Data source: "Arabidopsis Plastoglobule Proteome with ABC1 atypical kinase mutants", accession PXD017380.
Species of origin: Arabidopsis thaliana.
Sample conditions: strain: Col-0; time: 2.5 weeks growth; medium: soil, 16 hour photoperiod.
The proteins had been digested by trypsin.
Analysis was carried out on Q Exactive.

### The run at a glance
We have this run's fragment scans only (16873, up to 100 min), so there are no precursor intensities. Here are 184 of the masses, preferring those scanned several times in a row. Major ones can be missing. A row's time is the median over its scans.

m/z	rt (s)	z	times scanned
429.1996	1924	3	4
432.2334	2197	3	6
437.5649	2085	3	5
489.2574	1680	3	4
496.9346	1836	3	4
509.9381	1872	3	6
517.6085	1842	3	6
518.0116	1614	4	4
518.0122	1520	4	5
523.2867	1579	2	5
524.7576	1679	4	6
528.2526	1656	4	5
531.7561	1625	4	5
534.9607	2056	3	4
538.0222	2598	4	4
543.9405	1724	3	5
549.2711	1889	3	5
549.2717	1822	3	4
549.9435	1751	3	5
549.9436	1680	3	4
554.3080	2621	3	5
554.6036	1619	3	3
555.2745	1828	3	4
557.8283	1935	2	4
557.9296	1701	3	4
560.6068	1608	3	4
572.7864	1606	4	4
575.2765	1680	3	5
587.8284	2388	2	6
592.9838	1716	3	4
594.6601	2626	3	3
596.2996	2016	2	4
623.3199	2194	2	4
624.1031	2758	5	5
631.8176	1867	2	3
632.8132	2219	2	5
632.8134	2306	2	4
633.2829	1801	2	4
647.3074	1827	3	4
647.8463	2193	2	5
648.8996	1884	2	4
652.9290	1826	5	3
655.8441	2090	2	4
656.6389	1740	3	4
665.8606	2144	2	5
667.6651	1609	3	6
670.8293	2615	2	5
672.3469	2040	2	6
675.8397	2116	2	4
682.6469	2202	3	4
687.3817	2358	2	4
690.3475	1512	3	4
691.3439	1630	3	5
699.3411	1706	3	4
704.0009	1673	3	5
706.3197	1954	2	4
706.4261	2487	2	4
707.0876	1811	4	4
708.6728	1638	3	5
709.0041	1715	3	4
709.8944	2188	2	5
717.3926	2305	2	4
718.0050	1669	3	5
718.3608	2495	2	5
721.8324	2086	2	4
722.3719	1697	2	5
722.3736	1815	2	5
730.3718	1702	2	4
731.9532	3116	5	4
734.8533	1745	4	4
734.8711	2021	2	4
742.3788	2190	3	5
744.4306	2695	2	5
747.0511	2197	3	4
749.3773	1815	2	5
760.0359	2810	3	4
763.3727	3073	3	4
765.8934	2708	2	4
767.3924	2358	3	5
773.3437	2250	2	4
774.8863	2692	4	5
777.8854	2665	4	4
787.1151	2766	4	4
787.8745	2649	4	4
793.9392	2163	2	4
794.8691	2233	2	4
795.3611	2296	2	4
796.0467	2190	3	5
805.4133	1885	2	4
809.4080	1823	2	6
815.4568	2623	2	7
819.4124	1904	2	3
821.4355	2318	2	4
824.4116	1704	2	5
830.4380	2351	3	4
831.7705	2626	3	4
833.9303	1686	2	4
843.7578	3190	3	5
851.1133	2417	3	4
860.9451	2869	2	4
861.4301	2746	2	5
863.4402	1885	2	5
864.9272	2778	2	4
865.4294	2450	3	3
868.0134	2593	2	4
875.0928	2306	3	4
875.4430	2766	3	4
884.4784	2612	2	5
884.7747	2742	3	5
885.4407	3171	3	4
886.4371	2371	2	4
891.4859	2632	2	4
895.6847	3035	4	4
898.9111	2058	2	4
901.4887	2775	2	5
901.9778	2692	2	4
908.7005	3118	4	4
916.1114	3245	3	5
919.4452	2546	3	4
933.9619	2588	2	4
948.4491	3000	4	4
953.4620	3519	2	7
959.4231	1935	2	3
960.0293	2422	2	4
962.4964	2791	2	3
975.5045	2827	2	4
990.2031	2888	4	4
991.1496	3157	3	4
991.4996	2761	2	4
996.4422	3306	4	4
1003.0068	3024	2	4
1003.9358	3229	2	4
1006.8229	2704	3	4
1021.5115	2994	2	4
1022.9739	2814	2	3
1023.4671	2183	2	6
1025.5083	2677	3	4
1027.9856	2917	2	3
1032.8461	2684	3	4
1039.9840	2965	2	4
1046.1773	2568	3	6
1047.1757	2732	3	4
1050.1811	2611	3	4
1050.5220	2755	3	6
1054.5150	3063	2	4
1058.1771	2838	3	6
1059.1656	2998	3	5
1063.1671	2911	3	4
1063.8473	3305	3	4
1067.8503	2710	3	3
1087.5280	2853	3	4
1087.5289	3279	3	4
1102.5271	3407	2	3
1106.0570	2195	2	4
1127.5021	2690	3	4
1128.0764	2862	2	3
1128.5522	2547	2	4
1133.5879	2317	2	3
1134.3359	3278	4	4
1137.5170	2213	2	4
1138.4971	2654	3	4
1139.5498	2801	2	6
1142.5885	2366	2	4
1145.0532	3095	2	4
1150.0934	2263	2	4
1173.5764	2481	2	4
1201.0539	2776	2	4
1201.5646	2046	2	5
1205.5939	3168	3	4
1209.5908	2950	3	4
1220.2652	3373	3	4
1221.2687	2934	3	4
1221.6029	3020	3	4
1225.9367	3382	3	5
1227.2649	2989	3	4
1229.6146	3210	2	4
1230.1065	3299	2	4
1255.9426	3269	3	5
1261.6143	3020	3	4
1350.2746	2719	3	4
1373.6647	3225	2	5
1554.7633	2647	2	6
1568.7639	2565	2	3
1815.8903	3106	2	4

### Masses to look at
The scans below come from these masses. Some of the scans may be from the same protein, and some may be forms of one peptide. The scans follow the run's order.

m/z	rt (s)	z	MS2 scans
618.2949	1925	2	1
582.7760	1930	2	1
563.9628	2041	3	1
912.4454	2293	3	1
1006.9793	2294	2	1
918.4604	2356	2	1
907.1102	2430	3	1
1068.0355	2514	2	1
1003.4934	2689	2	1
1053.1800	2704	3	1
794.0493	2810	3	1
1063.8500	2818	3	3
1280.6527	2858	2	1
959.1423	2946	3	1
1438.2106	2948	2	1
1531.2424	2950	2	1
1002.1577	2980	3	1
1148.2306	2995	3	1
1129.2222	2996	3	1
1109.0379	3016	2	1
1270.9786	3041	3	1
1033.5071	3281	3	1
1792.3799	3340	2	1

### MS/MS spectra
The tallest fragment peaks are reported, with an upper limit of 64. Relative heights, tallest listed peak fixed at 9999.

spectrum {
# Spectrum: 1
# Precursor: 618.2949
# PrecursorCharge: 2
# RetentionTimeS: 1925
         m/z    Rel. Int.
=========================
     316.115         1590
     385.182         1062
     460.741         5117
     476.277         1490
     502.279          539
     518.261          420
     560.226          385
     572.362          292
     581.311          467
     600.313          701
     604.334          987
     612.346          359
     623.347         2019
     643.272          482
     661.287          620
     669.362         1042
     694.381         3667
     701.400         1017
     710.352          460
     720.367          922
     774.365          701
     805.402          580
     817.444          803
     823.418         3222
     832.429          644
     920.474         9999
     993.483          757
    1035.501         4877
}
Proposed peptides:
* AEDPEAFSELK, probability 99%
Source protein: Chlorophyll a-b binding protein 2.2, chloroplastic (LHCB2.2, Q9S7J7) (or a close relative)
Assigned peaks:
316.115 → b3
460.741 → y8++
476.277 → y4
518.261 → y9++
623.347 → y5
661.287 → internal-PEAFSE
694.381 → y6
805.402 → y7-H2O
823.418 → y7
920.474 → y8
1035.501 → y9

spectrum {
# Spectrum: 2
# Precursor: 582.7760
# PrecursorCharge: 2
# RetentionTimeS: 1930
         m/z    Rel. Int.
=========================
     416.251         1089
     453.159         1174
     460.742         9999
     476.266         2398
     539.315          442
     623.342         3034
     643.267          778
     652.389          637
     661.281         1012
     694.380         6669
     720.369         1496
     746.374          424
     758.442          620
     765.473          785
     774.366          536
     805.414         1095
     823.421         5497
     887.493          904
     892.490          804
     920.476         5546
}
Compared with scan 1, this peptide measures about 71.04 Da lighter. Recurring here: scan 1's y5, y6, y7, y8 and y8++.
Proposed peptides:
* EDPEAFSELK, probability 99%
Source protein: Chlorophyll a-b binding protein 2.2, chloroplastic (LHCB2.2, Q9S7J7) (or a close relative)
Assigned peaks:
453.159 → b4-H2O
460.742 → y8++
623.342 → y5
661.281 → internal-PEAFSE
694.380 → y6
805.414 → y7-H2O
823.421 → y7
920.476 → y8

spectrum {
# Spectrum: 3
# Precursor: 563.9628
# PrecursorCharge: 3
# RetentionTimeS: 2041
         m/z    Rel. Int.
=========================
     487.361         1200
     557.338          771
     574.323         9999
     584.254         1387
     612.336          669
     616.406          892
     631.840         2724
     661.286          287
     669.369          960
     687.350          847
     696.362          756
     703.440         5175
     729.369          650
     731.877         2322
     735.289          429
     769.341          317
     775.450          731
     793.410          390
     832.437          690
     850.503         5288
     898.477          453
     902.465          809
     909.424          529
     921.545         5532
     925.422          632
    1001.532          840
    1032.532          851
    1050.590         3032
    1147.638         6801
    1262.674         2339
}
Proposed peptides:
* NLAEDPEAFSELKVK, probability 99%
Source protein: Chlorophyll a-b binding protein 2.2, chloroplastic (LHCB2.2, Q9S7J7) (or a close relative)
Assigned peaks:
487.361 → y4
574.323 → y10++
616.406 → y5
631.840 → y11++
661.286 → internal-PEAFSE
687.350 → y12-H2O++
696.362 → y12++
703.440 → y6
731.877 → y13++
769.341 → b7
850.503 → y7
921.545 → y8
1050.590 → y9
1147.638 → y10
1262.674 → y11

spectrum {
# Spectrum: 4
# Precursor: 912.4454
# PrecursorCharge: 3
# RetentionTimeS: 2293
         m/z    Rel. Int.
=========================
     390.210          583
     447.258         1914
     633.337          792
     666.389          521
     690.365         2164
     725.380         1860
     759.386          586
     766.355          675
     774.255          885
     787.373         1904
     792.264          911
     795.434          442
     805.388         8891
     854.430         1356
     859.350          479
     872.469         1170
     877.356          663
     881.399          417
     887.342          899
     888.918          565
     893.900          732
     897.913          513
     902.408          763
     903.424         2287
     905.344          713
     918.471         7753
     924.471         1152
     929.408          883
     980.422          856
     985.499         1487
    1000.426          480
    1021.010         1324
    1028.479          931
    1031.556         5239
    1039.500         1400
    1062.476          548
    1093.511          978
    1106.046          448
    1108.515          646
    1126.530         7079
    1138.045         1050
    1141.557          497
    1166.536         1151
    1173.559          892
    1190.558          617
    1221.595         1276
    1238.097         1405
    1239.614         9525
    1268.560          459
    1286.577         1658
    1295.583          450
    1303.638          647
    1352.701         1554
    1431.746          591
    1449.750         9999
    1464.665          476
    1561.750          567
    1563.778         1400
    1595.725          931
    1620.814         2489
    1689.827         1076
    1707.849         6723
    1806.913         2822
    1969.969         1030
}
Proposed peptides:
* FLEASM(+15.99)AYVSGNPILSDEEYDKLK, probability 99%
Source protein: PGR5-like protein 1B, chloroplastic (PGRL1B, Q8GYC7)
Assigned peaks:
390.210 → b3
666.389 → y5
725.380 → y12++
766.355 → b7
795.434 → y6
854.430 → y15++
924.471 → y7
929.408 → b8
985.499 → y17++
1021.010 → y18++
1028.479 → b9
1039.500 → y8
1106.046 → y20-CH4SO++
1108.515 → y9-H2O
1126.530 → y9
1138.045 → y20++
1173.559 → y21++
1221.595 → y10-H2O
1238.097 → y22++
1239.614 → y10
1268.560 → b12-H2O
1286.577 → b12
1352.701 → y11
1431.746 → y12-H2O
1449.750 → y12
1563.778 → y13
1620.814 → y14
1689.827 → y15-H2O
1707.849 → y15
1806.913 → y16
1969.969 → y17

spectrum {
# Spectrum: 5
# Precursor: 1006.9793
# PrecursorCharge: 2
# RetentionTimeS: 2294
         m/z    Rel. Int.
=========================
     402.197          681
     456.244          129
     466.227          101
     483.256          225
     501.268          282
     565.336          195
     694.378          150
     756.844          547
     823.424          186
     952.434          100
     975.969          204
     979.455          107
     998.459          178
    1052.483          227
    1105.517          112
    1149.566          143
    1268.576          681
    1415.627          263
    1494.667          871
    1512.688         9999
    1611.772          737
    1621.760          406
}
Proposed peptides:
* SSVQVPFSENDEEGFLTK, probability 90%
Source protein: Rhodanese-like domain-containing protein 4A, chloroplastic (STR4A, Q56XR7)
Assigned peaks:
402.197 → b4
483.256 → b5-H2O
501.268 → b5
565.336 → y5
694.378 → y6
756.844 → y13++
823.424 → y7
998.459 → prec-NH3++
1052.483 → y9
1268.576 → y11
1415.627 → y12
1494.667 → y13-H2O
1512.688 → y13
1611.772 → y14

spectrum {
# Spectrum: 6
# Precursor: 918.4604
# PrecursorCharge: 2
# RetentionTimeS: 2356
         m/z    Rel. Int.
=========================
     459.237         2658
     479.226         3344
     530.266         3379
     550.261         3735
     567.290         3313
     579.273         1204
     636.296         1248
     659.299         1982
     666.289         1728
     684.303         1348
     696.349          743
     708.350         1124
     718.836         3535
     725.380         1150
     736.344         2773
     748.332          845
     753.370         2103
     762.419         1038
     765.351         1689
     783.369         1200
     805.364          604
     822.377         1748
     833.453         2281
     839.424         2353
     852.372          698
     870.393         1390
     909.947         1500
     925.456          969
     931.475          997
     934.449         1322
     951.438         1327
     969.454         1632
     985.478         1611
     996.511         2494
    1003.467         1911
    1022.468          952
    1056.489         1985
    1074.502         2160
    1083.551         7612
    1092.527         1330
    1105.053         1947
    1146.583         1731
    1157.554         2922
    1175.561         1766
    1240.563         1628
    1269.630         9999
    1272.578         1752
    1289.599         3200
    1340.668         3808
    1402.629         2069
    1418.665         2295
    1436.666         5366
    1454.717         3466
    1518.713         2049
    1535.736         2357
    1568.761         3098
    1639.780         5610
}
Proposed peptides:
* PVANNAWSYATNFVPGK, probability 99%
Source protein: Chlorophyll a-b binding protein 2.2, chloroplastic (LHCB2.2, Q9S7J7)
Assigned peaks:
479.226 → b5-NH3
550.261 → b6-NH3
567.290 → b6
725.380 → a7
736.344 → b7-NH3
753.370 → b7
762.419 → y7
833.453 → y8
909.947 → prec-NH3++
996.511 → y9
1003.467 → b9
1056.489 → b10-H2O
1074.502 → b10
1083.551 → y10
1157.554 → b11-H2O
1175.561 → b11
1269.630 → y11
1272.578 → b12-NH3
1289.599 → b12
1340.668 → y12
1418.665 → b13-H2O
1436.666 → b13
1454.717 → y13
1518.713 → b14-NH3
1535.736 → b14
1568.761 → y14
1639.780 → y15

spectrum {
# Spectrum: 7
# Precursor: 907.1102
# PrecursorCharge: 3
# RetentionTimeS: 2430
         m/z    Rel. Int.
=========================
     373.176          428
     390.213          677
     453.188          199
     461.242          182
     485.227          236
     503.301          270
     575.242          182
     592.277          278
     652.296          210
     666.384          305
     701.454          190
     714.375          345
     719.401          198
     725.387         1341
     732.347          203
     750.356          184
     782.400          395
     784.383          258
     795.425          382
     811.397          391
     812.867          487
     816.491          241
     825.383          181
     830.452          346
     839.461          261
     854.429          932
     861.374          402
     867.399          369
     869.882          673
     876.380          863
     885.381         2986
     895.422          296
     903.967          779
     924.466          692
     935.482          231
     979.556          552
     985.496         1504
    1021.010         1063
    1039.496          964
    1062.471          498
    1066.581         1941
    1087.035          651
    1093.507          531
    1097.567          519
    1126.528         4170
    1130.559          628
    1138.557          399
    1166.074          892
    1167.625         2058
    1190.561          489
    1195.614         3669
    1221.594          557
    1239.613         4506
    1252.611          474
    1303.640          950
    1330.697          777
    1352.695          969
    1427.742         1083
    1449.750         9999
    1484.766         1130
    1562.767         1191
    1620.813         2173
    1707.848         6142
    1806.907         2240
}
Against scan 4, this peptide measures about 16.01 Da lighter. Shared peaks include that scan's y12, y12++, y14, y15, y15++, y16, y17++ and y18++. Shifted by that mass: scan 4's b7 to 750.356.
Proposed peptides:
* FLEASMAYVSGNPILSDEEYDKLK, probability 99%
Source protein: PGR5-like protein 1B, chloroplastic (PGRL1B, Q8GYC7)
Assigned peaks:
461.242 → b4
666.384 → y5
725.387 → y12++
732.347 → b7-H2O
750.356 → b7
782.400 → y13++
795.425 → y6
854.429 → y15++
903.967 → y16++
924.466 → y7
985.496 → y17++
1021.010 → y18++
1039.496 → y8
1126.528 → y9
1221.594 → y10-H2O
1239.613 → y10
1352.695 → y11
1449.750 → y12
1620.813 → y14
1707.848 → y15
1806.907 → y16
Likely also present: LTDGPYTSYDLNTLLK, 2+, precursor 907.47. Ions: y6 701.454, y9 1066.581, y10 1167.625, y11 1330.697, y12 1427.742, y13 1484.766

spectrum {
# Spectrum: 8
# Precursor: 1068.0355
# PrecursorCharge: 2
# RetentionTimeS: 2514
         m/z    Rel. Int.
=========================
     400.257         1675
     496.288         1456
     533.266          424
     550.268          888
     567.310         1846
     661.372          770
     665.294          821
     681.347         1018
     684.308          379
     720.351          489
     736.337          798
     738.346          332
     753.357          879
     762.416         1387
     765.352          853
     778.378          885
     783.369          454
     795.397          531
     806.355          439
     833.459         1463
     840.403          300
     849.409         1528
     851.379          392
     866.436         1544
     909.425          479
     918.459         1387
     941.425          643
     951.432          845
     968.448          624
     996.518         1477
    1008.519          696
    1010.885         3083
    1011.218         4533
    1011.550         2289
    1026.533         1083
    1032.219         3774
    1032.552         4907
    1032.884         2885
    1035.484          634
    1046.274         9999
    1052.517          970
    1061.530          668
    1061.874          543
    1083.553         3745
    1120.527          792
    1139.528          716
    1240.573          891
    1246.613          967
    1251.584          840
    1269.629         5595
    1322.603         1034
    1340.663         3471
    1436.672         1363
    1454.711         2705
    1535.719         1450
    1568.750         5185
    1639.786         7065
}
Relative to scan 6, the neutral mass is about 299.15 Da heavier. Recurring here: scan 6's y8, y9, y10, y11, y12, y13, y14 and y15. Shifted by that mass: scan 6's b6 to 866.436 (b9 here), b7 to 1052.517 (b10 here).
Proposed peptides:
* LADPVANNAWSYATNFVPGK, probability 99%
Source protein: Chlorophyll a-b binding protein 2.2, chloroplastic (LHCB2.2, Q9S7J7)
Assigned peaks:
400.257 → y4
533.266 → y10-H2O++
567.310 → b6
661.372 → y6
762.416 → y7
778.378 → b8-NH3
795.397 → b8
833.459 → y8
849.409 → b9-NH3
866.436 → b9
918.459 → y17++
996.518 → y9
1035.484 → b10-NH3
1052.517 → b10
1083.553 → y10
1269.629 → y11
1340.663 → y12
1454.711 → y13
1568.750 → y14
1639.786 → y15

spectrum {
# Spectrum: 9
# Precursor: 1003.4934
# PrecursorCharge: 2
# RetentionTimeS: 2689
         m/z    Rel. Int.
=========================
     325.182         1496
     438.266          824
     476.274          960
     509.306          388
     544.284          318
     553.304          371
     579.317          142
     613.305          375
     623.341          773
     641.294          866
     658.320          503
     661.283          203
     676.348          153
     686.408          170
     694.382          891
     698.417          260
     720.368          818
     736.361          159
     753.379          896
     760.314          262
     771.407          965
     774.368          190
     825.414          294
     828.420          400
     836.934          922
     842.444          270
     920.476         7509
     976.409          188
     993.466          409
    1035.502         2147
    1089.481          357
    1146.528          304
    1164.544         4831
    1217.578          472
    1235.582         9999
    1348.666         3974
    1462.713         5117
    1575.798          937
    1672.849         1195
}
Compared with scan 1, the neutral mass is about 770.40 Da heavier. Recurring here: scan 1's y4, y5, y6, y8 and y9.
Proposed peptides:
* AFDPLNLAEDPEAFSELK, probability 99%
Source protein: Chlorophyll a-b binding protein 2.2, chloroplastic (LHCB2.2, Q9S7J7) (or a close relative)
Assigned peaks:
476.274 → y4
544.284 → b5
623.341 → y5
641.294 → b6-NH3
658.320 → b6
661.283 → internal-PEAFSE
694.382 → y6
771.407 → b7
825.414 → b8-NH3
828.420 → y15-NH3++
836.934 → y15++
842.444 → b8
920.476 → y8
1035.502 → y9
1146.528 → y10-H2O
1164.544 → y10
1217.578 → y11-H2O
1235.582 → y11
1348.666 → y12
1462.713 → y13
1575.798 → y14
1672.849 → y15

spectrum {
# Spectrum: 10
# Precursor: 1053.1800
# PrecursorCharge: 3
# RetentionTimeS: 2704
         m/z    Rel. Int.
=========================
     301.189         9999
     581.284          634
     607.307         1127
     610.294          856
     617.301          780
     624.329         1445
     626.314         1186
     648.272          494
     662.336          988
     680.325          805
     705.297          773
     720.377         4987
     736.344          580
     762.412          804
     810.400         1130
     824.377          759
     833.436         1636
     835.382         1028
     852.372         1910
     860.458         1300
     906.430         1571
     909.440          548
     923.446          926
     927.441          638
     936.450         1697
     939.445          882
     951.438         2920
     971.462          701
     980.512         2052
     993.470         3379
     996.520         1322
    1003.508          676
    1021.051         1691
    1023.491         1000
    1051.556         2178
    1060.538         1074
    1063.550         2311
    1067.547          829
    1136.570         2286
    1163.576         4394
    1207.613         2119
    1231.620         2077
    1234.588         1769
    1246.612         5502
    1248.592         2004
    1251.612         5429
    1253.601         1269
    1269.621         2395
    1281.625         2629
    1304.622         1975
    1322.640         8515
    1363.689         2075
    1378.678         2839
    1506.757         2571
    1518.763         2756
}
Compared with scan 8, this peptide measures about 1022.46 Da heavier. Recurring here: that scan's y7, y9 and y11.
Proposed peptides:
* GPIENLFDHLADPVANNAWSYATNFVPGK, probability 90%
Source protein: Chlorophyll a-b binding protein 2.2, chloroplastic (LHCB2.2, Q9S7J7)
Assigned peaks:
301.189 → y3
607.307 → b6-NH3
624.329 → b6
626.314 → y11-H2O++
762.412 → y7
833.436 → y8
909.440 → b17++
936.450 → b18-NH3++
996.520 → y9
1023.491 → b9
1136.570 → b10
1207.613 → b11
1251.612 → y11-H2O
1269.621 → y11
1304.622 → b12-H2O
1322.640 → b12
1518.763 → b14

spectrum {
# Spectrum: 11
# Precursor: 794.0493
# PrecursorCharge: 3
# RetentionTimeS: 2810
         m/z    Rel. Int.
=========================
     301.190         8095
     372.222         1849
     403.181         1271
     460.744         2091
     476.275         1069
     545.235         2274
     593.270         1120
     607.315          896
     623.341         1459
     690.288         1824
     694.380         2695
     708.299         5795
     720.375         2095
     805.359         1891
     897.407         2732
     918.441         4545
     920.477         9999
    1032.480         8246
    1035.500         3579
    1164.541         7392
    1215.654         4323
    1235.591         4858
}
Compared with scan 9, this peptide measures about 374.15 Da heavier. The peaks in common include that scan's y4, y5, y6, y8, y9, y10 and y11. Shifted by that mass: scan 9's b5 to 918.441 (b9 here), b6 to 1032.480 (b10 here).
Proposed peptides:
* YPGGAFDPLNLAEDPEAFSELK, probability 95%
Source protein: Chlorophyll a-b binding protein 2.2, chloroplastic (LHCB2.2, Q9S7J7) (or a close relative)
Assigned peaks:
460.744 → y8++
476.275 → y4
545.235 → internal-PGGAFD
593.270 → b6
623.341 → y5
690.288 → b7-H2O
694.380 → y6
708.299 → b7
805.359 → b8
918.441 → b9
920.477 → y8
1032.480 → b10
1035.500 → y9
1164.541 → y10
1235.591 → y11

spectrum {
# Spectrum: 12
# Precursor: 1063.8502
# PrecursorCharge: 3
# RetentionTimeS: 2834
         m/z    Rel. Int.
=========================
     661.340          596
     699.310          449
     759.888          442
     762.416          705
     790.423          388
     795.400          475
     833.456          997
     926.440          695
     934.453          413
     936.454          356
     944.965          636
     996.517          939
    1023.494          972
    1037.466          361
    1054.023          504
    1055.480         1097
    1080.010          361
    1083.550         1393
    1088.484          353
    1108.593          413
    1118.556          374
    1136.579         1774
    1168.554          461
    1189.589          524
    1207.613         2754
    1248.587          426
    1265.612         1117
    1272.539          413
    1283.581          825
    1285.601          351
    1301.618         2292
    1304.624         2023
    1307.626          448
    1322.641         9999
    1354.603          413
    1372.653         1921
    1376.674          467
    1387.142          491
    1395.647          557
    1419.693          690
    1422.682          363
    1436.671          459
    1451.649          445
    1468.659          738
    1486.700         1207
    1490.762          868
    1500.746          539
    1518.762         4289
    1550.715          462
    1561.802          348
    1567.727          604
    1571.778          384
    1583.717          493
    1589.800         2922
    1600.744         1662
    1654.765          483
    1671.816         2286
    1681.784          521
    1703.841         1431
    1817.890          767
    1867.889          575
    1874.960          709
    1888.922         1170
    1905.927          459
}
Compared with scan 10, the neutral mass is about 32.01 Da heavier. Shared peaks include scan 10's b9, b10, b11, b12, b14, y7 and y9. Moved by the same mass: scan 10's y11 to 1301.618.
Proposed peptides:
* GPIENLFDHLADPVANNAW(+31.99)SYATNFVPGK, probability 90%
Source protein: Chlorophyll a-b binding protein 2.2, chloroplastic (LHCB2.2, Q9S7J7)
Assigned peaks:
759.888 → b14++
762.416 → y7
795.400 → b15++
833.456 → y8
934.453 → y17++
936.454 → b18-NH3++
944.965 → b18++
996.517 → y9
1023.494 → b9
1083.550 → y10
1118.556 → b10-H2O
1136.579 → b10
1207.613 → b11
1301.618 → y11
1304.624 → b12-H2O
1322.641 → b12
1372.653 → y12
1387.142 → b25-NH3++
1395.647 → b25++
1419.693 → b13
1436.671 → b26-NH3++
1486.700 → y13
1490.762 → a14
1500.746 → b14-H2O
1518.762 → b14
1561.802 → a15
1571.778 → b15-H2O
1583.717 → y14-NH3
1589.800 → b15
1600.744 → y14
1654.765 → y15-NH3
1703.841 → b16
1817.890 → b17
1867.889 → y17
1888.922 → b18

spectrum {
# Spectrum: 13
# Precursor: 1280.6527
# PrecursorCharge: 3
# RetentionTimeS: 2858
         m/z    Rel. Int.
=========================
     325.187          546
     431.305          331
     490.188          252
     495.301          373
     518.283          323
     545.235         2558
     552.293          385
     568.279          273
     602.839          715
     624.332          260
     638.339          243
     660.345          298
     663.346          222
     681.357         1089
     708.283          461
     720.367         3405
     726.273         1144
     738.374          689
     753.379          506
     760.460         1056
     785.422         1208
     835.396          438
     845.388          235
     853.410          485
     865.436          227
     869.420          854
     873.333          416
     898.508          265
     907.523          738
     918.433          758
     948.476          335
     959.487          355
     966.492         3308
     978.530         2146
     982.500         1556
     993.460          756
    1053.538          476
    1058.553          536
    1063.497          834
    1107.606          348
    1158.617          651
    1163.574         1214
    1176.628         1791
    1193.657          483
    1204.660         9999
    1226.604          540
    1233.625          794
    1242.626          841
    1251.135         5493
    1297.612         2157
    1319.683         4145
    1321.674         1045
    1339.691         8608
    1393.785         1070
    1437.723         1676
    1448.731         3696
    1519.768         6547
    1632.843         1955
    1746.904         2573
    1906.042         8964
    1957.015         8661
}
Proposed peptides:
* IGGGPLGEGLDPLYPGGAFDPLNLAEDPEAFSELK(+57.02)VK, probability 35%
* none of these, probability 65%
Source protein: Chlorophyll a-b binding protein 2.2, chloroplastic (LHCB2.2, Q9S7J7) (or a close relative), if the peptide is right
Assigned peaks:
325.187 → internal-PLN
431.305 → y3
495.301 → b6
545.235 → internal-PGGAFD
602.839 → y10++
660.345 → y11++
663.346 → b8-H2O
681.357 → b8
720.367 → b9-H2O
738.374 → b9
760.460 → y6
865.436 → y15-NH3++
907.523 → y7
948.476 → b11-H2O
966.492 → b11
1107.606 → y9
1158.617 → b13-H2O
1176.628 → b13
1204.660 → y10
1242.626 → y23-NH3++
1251.135 → y23++
1319.683 → y11
1321.674 → b14-H2O
1339.691 → b14
1437.723 → y26++
1448.731 → y12
1519.768 → y13
1632.843 → y14
1746.904 → y15
1957.015 → y17

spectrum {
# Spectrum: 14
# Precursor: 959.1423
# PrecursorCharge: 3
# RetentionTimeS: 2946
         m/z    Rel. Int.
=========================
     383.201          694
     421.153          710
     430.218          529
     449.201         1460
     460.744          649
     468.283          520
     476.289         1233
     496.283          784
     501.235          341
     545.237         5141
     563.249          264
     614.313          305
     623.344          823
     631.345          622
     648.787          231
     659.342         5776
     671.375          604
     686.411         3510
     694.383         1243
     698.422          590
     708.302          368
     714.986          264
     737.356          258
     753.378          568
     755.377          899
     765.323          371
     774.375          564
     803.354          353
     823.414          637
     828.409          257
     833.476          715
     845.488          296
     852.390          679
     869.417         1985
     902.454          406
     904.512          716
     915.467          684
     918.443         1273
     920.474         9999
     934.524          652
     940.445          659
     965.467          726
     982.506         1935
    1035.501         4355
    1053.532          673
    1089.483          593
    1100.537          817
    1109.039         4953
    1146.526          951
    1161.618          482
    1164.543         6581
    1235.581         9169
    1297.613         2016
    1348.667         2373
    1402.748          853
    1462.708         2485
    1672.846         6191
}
Against scan 11, the neutral mass is about 495.28 Da heavier. Shared peaks include scan 11's y5, y6, y8, y8++, y9, y10 and y11.
Proposed peptides:
* GLDPLYPGGAFDPLNLAEDPEAFSELK, probability 90%
Source protein: Chlorophyll a-b binding protein 2.2, chloroplastic (LHCB2.2, Q9S7J7) (or a close relative)
Assigned peaks:
460.744 → y8++
468.283 → a5
496.283 → b5
545.237 → internal-PGGAFD
623.344 → y5
631.345 → a6
659.342 → b6
694.383 → y6
823.414 → y7
828.409 → y15-NH3++
902.454 → y8-H2O
920.474 → y8
1035.501 → y9
1100.537 → y21-NH3++
1109.039 → y21++
1146.526 → y10-H2O
1164.543 → y10
1235.581 → y11
1348.667 → y12
1462.708 → y13
1672.846 → y15

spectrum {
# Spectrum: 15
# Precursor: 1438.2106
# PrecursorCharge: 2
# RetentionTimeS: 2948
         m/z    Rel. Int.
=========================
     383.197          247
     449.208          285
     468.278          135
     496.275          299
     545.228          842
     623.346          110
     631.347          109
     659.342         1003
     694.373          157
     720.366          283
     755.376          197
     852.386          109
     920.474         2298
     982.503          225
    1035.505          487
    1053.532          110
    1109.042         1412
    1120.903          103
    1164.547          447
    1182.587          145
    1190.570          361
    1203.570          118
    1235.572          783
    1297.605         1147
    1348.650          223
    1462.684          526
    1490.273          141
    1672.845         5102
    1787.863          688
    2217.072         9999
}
Same neutral mass as scan 14, in a different charge state and at about the same time. The peaks in common include that scan's y8, y9, y10, y11, y12, y13, y15 and y21++.
Proposed peptides:
* GLDPLYPGGAFDPLNLAEDPEAFSELK, probability 99%
Source protein: Chlorophyll a-b binding protein 2.2, chloroplastic (LHCB2.2, Q9S7J7) (or a close relative)
Assigned peaks:
383.197 → b4
496.275 → b5
623.346 → y5
631.347 → a6
659.342 → b6
694.373 → y6
920.474 → y8
1035.505 → y9
1109.042 → y21++
1164.547 → y10
1190.570 → y22++
1203.570 → b12
1235.572 → y11
1348.650 → y12
1462.684 → y13
1672.845 → y15
1787.863 → y16
2217.072 → y21

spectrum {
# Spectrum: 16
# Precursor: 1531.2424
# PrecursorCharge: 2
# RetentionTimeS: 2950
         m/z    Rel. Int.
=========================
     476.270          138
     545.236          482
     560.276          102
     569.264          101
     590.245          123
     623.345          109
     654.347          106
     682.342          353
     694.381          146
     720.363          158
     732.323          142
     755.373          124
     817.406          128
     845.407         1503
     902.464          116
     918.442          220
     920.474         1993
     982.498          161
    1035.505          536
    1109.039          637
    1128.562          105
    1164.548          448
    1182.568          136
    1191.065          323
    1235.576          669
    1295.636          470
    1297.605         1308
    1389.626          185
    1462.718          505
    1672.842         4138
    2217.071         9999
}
Compared with scan 15, this peptide measures about 186.06 Da heavier. Recurring here: scan 15's y6, y8, y9, y10, y11, y15, y21 and y21++. Moved by the same mass: that scan's b4 to 569.264 (b6 here), b5 to 682.342 (b7 here), b6 to 845.407 (b8 here), b12 to 1389.626 (b14 here).
Proposed peptides:
* GEGLDPLYPGGAFDPLNLAEDPEAFSELK, probability 90%
Source protein: Chlorophyll a-b binding protein 2.2, chloroplastic (LHCB2.2, Q9S7J7) (or a close relative)
Assigned peaks:
476.270 → y4
545.236 → internal-PGGAFD
569.264 → b6
623.345 → y5
654.347 → a7
682.342 → b7
694.381 → y6
817.406 → a8
845.407 → b8
902.464 → y8-H2O
920.474 → y8
1035.505 → y9
1109.039 → y21++
1164.548 → y10
1235.576 → y11
1295.636 → y24++
1389.626 → b14
1462.718 → y13
1672.842 → y15
2217.071 → y21

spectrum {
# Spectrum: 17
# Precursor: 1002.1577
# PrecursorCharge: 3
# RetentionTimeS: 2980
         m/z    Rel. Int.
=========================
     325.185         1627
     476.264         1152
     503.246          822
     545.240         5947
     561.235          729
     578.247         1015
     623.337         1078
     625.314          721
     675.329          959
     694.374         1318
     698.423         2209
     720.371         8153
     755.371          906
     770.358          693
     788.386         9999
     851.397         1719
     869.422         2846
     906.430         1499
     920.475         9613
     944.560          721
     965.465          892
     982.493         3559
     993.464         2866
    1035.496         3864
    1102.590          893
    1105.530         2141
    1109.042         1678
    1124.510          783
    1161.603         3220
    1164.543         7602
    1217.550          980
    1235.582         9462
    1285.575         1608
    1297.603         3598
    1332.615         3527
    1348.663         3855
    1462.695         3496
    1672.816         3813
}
Against scan 16, the neutral mass is about 57.02 Da lighter. Recurring here: scan 16's y6, y8, y9, y10, y11, y13, y15 and y21++. Shifted by that mass: scan 16's b7 to 625.314 (b6 here), b8 to 788.386 (b7 here), b14 to 1332.615 (b13 here).
Proposed peptides:
* EGLDPLYPGGAFDPLNLAEDPEAFSELK, probability 90%
Source protein: Chlorophyll a-b binding protein 2.2, chloroplastic (LHCB2.2, Q9S7J7) (or a close relative)
Assigned peaks:
325.185 → internal-PLN
476.264 → y4
623.337 → y5
625.314 → b6
694.374 → y6
770.358 → b7-H2O
788.386 → b7
920.475 → y8
1035.496 → y9
1109.042 → y21++
1164.543 → y10
1217.550 → y11-H2O
1235.582 → y11
1332.615 → b13
1348.663 → y12
1462.695 → y13
1672.816 → y15

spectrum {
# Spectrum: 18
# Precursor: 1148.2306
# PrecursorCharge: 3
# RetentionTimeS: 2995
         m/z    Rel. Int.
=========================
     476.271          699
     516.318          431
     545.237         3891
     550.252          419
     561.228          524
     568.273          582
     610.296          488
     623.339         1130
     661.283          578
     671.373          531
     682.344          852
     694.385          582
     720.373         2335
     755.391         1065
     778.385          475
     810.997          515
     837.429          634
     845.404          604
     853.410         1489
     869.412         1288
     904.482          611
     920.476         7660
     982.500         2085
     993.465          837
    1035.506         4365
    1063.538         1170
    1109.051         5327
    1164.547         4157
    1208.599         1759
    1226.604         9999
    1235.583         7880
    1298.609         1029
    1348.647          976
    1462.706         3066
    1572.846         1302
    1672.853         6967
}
Relative to scan 16, this peptide measures about 381.20 Da heavier. Shared peaks include scan 16's y6, y8, y9, y10, y11, y13, y15 and y21++. Moved by the same mass: that scan's b7 to 1063.538 (b12 here), b8 to 1226.604 (b13 here).
Proposed peptides:
* GGGPLGEGLDPLYPGGAFDPLNLAEDPEAFSELK, probability 90%
Source protein: Chlorophyll a-b binding protein 2.2, chloroplastic (LHCB2.2, Q9S7J7) (or a close relative)
Assigned peaks:
476.271 → y4
545.237 → internal-PGGAFD
550.252 → b7-H2O
568.273 → b7
623.339 → y5
661.283 → internal-PEAFSE
694.385 → y6
720.373 → b9-H2O
853.410 → b10
920.476 → y8
1035.506 → y9
1063.538 → b12
1109.051 → y21++
1164.547 → y10
1208.599 → b13-H2O
1226.604 → b13
1235.583 → y11
1348.647 → y12
1462.706 → y13
1672.853 → y15

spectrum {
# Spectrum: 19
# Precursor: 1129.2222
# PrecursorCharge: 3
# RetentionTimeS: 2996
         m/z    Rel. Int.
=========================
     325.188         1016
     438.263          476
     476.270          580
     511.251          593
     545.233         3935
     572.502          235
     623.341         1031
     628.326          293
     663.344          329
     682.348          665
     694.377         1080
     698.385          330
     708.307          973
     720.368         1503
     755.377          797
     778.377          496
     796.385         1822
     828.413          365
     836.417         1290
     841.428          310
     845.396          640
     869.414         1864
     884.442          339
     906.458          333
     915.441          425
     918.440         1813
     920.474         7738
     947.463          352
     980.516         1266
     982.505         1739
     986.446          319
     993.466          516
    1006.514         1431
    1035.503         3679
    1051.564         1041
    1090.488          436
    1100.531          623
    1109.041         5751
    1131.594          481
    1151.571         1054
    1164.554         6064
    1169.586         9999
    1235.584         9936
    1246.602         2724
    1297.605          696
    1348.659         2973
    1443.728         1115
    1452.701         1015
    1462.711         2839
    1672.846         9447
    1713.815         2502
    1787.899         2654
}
Against scan 18, this peptide measures about 57.03 Da lighter. The peaks in common include scan 18's y8, y9, y10, y11, y12, y13, y15 and y21++. Shifted by that mass: scan 18's b7 to 511.251 (b6 here), b10 to 796.385 (b9 here), b12 to 1006.514 (b11 here), b13 to 1169.586 (b12 here).
Proposed peptides:
* GGPLGEGLDPLYPGGAFDPLNLAEDPEAFSELK, probability 99%
Source protein: Chlorophyll a-b binding protein 2.2, chloroplastic (LHCB2.2, Q9S7J7) (or a close relative)
Assigned peaks:
325.188 → b4
476.270 → y4
511.251 → b6
545.233 → internal-PGGAFD
623.341 → y5
663.344 → b8-H2O
694.377 → y6
778.377 → b9-H2O
796.385 → b9
828.413 → y15-NH3++
920.474 → y8
1006.514 → b11
1035.503 → y9
1100.531 → y21-NH3++
1109.041 → y21++
1151.571 → b12-H2O
1164.554 → y10
1169.586 → b12
1235.584 → y11
1348.659 → y12
1462.711 → y13
1672.846 → y15
1713.815 → b18

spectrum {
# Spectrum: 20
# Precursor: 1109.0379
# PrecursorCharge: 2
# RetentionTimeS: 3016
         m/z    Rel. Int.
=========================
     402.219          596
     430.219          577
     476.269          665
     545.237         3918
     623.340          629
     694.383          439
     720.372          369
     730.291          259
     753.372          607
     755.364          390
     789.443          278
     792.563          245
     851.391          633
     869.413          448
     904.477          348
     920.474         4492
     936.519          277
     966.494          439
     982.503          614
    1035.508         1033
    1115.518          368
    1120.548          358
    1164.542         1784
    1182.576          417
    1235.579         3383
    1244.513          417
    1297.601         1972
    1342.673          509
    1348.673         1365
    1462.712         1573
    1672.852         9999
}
Compared with scan 11, this peptide measures about 163.06 Da lighter. Recurring here: scan 11's y4, y5, y6, y8, y9, y10 and y11. Shifted by that mass: scan 11's b7 to 545.237 (b6 here), b9 to 755.364 (b8 here), b10 to 869.413 (b9 here).
Proposed peptides:
* PGGAFDPLNLAEDPEAFSELK, probability 99%
Source protein: Chlorophyll a-b binding protein 2.2, chloroplastic (LHCB2.2, Q9S7J7) (or a close relative)
Assigned peaks:
476.269 → y4
545.237 → b6
623.340 → y5
694.383 → y6
755.364 → b8
851.391 → b9-H2O
869.413 → b9
920.474 → y8
982.503 → b10
1035.508 → y9
1164.542 → y10
1182.576 → b12
1235.579 → y11
1297.601 → b13
1348.673 → y12
1462.712 → y13
1672.852 → y15

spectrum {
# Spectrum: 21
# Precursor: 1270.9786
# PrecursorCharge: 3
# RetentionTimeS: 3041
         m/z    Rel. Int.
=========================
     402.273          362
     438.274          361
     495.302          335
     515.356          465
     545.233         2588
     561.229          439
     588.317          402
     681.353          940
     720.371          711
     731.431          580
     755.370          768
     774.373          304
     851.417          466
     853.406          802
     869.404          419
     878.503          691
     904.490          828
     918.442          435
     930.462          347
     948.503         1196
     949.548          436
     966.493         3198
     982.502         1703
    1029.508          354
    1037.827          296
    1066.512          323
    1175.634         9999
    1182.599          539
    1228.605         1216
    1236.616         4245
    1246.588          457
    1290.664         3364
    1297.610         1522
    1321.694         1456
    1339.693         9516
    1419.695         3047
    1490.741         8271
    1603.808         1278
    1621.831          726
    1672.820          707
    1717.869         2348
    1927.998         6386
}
Proposed peptides:
* IGGGPLGEGLDPLYPGGAFDPLNLAEDPEAFSELK(+27.99)VK, probability 40%
* none of these, probability 60%
Source protein: Chlorophyll a-b binding protein 2.2, chloroplastic (LHCB2.2, Q9S7J7) (or a close relative), if the peptide is right
Assigned peaks:
402.273 → y3
438.274 → internal-PLNL
515.356 → y4
545.233 → internal-PGGAFD
588.317 → y10++
681.353 → b8
720.371 → b9-H2O
731.431 → y6
878.503 → y7
949.548 → y8
966.493 → b11
1175.634 → y10
1236.616 → y23++
1290.664 → y11
1321.694 → b14-H2O
1339.693 → b14
1419.695 → y12
1490.741 → y13
1603.808 → y14
1621.831 → b18
1717.869 → y15
1927.998 → y17

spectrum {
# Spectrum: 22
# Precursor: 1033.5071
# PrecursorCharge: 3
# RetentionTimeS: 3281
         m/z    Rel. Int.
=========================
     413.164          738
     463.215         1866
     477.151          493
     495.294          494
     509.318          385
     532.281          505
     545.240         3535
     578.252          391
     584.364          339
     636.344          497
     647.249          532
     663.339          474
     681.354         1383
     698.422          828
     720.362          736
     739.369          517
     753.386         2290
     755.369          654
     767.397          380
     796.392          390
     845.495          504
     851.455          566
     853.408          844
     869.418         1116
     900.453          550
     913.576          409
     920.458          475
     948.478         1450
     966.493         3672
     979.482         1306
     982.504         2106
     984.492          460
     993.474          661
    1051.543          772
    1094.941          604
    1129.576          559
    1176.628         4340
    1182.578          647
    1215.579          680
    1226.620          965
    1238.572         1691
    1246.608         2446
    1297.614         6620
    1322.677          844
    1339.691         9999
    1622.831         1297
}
Proposed peptides:
* IGGGPLGEGLDPLYPGGAFDPLNLAEDPEAF, probability 90%
Source protein: Chlorophyll a-b binding protein 2.2, chloroplastic (LHCB2.2, Q9S7J7) (or a close relative)
Assigned peaks:
413.164 → internal-AEDP
463.215 → y4
495.294 → b6
545.240 → internal-PGGAFD
578.252 → y5
663.339 → b8-H2O
681.354 → b8
720.362 → b9-H2O
851.455 → b10
948.478 → b11-H2O
966.493 → b11
1176.628 → b13
1215.579 → y11
1339.691 → b14

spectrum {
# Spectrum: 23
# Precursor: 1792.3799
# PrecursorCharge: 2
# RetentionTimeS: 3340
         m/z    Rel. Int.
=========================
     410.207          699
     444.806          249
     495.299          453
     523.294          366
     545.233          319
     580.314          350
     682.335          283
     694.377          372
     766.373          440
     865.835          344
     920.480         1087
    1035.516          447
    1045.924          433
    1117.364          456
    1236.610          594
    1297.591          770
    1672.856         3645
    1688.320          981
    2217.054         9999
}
Proposed peptides:
* (+27.99)-IGGGPLGEGLDPLYPGGAFDPLNLAEDPEAFSELK, probability 40%
* none of these, probability 60%
Source protein: Chlorophyll a-b binding protein 2.2, chloroplastic (LHCB2.2, Q9S7J7) (or a close relative), if the peptide is right
Assigned peaks:
410.207 → b5
495.299 → a6
523.294 → b6
580.314 → b7
694.377 → y6
766.373 → b9
920.480 → y8
1035.516 → y9
1672.856 → y15
2217.054 → y21

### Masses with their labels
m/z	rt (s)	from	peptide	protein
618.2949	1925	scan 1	AEDPEAFSELK	LHCB2.2 (or a close relative)
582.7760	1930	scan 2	EDPEAFSELK	LHCB2.2 (or a close relative)
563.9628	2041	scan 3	NLAEDPEAFSELKVK	LHCB2.2 (or a close relative)
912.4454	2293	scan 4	FLEASM(+15.99)AYVSGNPILSDEEYDKLK	PGRL1B
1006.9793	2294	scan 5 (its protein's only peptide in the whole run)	SSVQVPFSENDEEGFLTK	STR4A (rests on one peptide)
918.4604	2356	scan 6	PVANNAWSYATNFVPGK	LHCB2.2
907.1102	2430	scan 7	FLEASMAYVSGNPILSDEEYDKLK	PGRL1B
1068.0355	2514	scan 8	LADPVANNAWSYATNFVPGK	LHCB2.2
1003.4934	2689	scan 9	AFDPLNLAEDPEAFSELK	LHCB2.2 (or a close relative)
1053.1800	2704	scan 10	GPIENLFDHLADPVANNAWSYATNFVPGK	LHCB2.2
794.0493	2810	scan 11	YPGGAFDPLNLAEDPEAFSELK	LHCB2.2 (or a close relative)
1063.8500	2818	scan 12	GPIENLFDHLADPVANNAW(+31.99)SYATNFVPGK	LHCB2.2
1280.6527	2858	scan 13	IGGGPLGEGLDPLYPGGAFDPLNLAEDPEAFSELK(+57.02)VK (only a guess)	LHCB2.2 (or a close relative), if the peptide is right
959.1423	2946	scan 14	GLDPLYPGGAFDPLNLAEDPEAFSELK	LHCB2.2 (or a close relative)
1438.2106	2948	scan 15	GLDPLYPGGAFDPLNLAEDPEAFSELK	LHCB2.2 (or a close relative)
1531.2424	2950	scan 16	GEGLDPLYPGGAFDPLNLAEDPEAFSELK	LHCB2.2 (or a close relative)
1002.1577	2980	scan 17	EGLDPLYPGGAFDPLNLAEDPEAFSELK	LHCB2.2 (or a close relative)
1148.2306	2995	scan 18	GGGPLGEGLDPLYPGGAFDPLNLAEDPEAFSELK	LHCB2.2 (or a close relative)
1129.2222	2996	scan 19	GGPLGEGLDPLYPGGAFDPLNLAEDPEAFSELK	LHCB2.2 (or a close relative)
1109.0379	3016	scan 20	PGGAFDPLNLAEDPEAFSELK	LHCB2.2 (or a close relative)
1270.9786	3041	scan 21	IGGGPLGEGLDPLYPGGAFDPLNLAEDPEAFSELK(+27.99)VK (only a guess)	LHCB2.2 (or a close relative), if the peptide is right
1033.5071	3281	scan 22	IGGGPLGEGLDPLYPGGAFDPLNLAEDPEAF	LHCB2.2 (or a close relative)
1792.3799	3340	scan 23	(+27.99)-IGGGPLGEGLDPLYPGGAFDPLNLAEDPEAFSELK (only a guess)	LHCB2.2 (or a close relative), if the peptide is right

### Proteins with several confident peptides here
- Scans 1, 2, 3, 6, 8, 9, 10, 11, 12, 14, 15, 16, 17, 18, 19, 20 and 22: 15 peptides of Chlorophyll a-b binding protein 2.2, chloroplastic (LHCB2.2, Q9S7J7). These scans cover residues 176-212 and 237-265 of its 265 residues. 12 of the peptides could also come from a close relative. Scans 13, 21 and 23 may belong here too.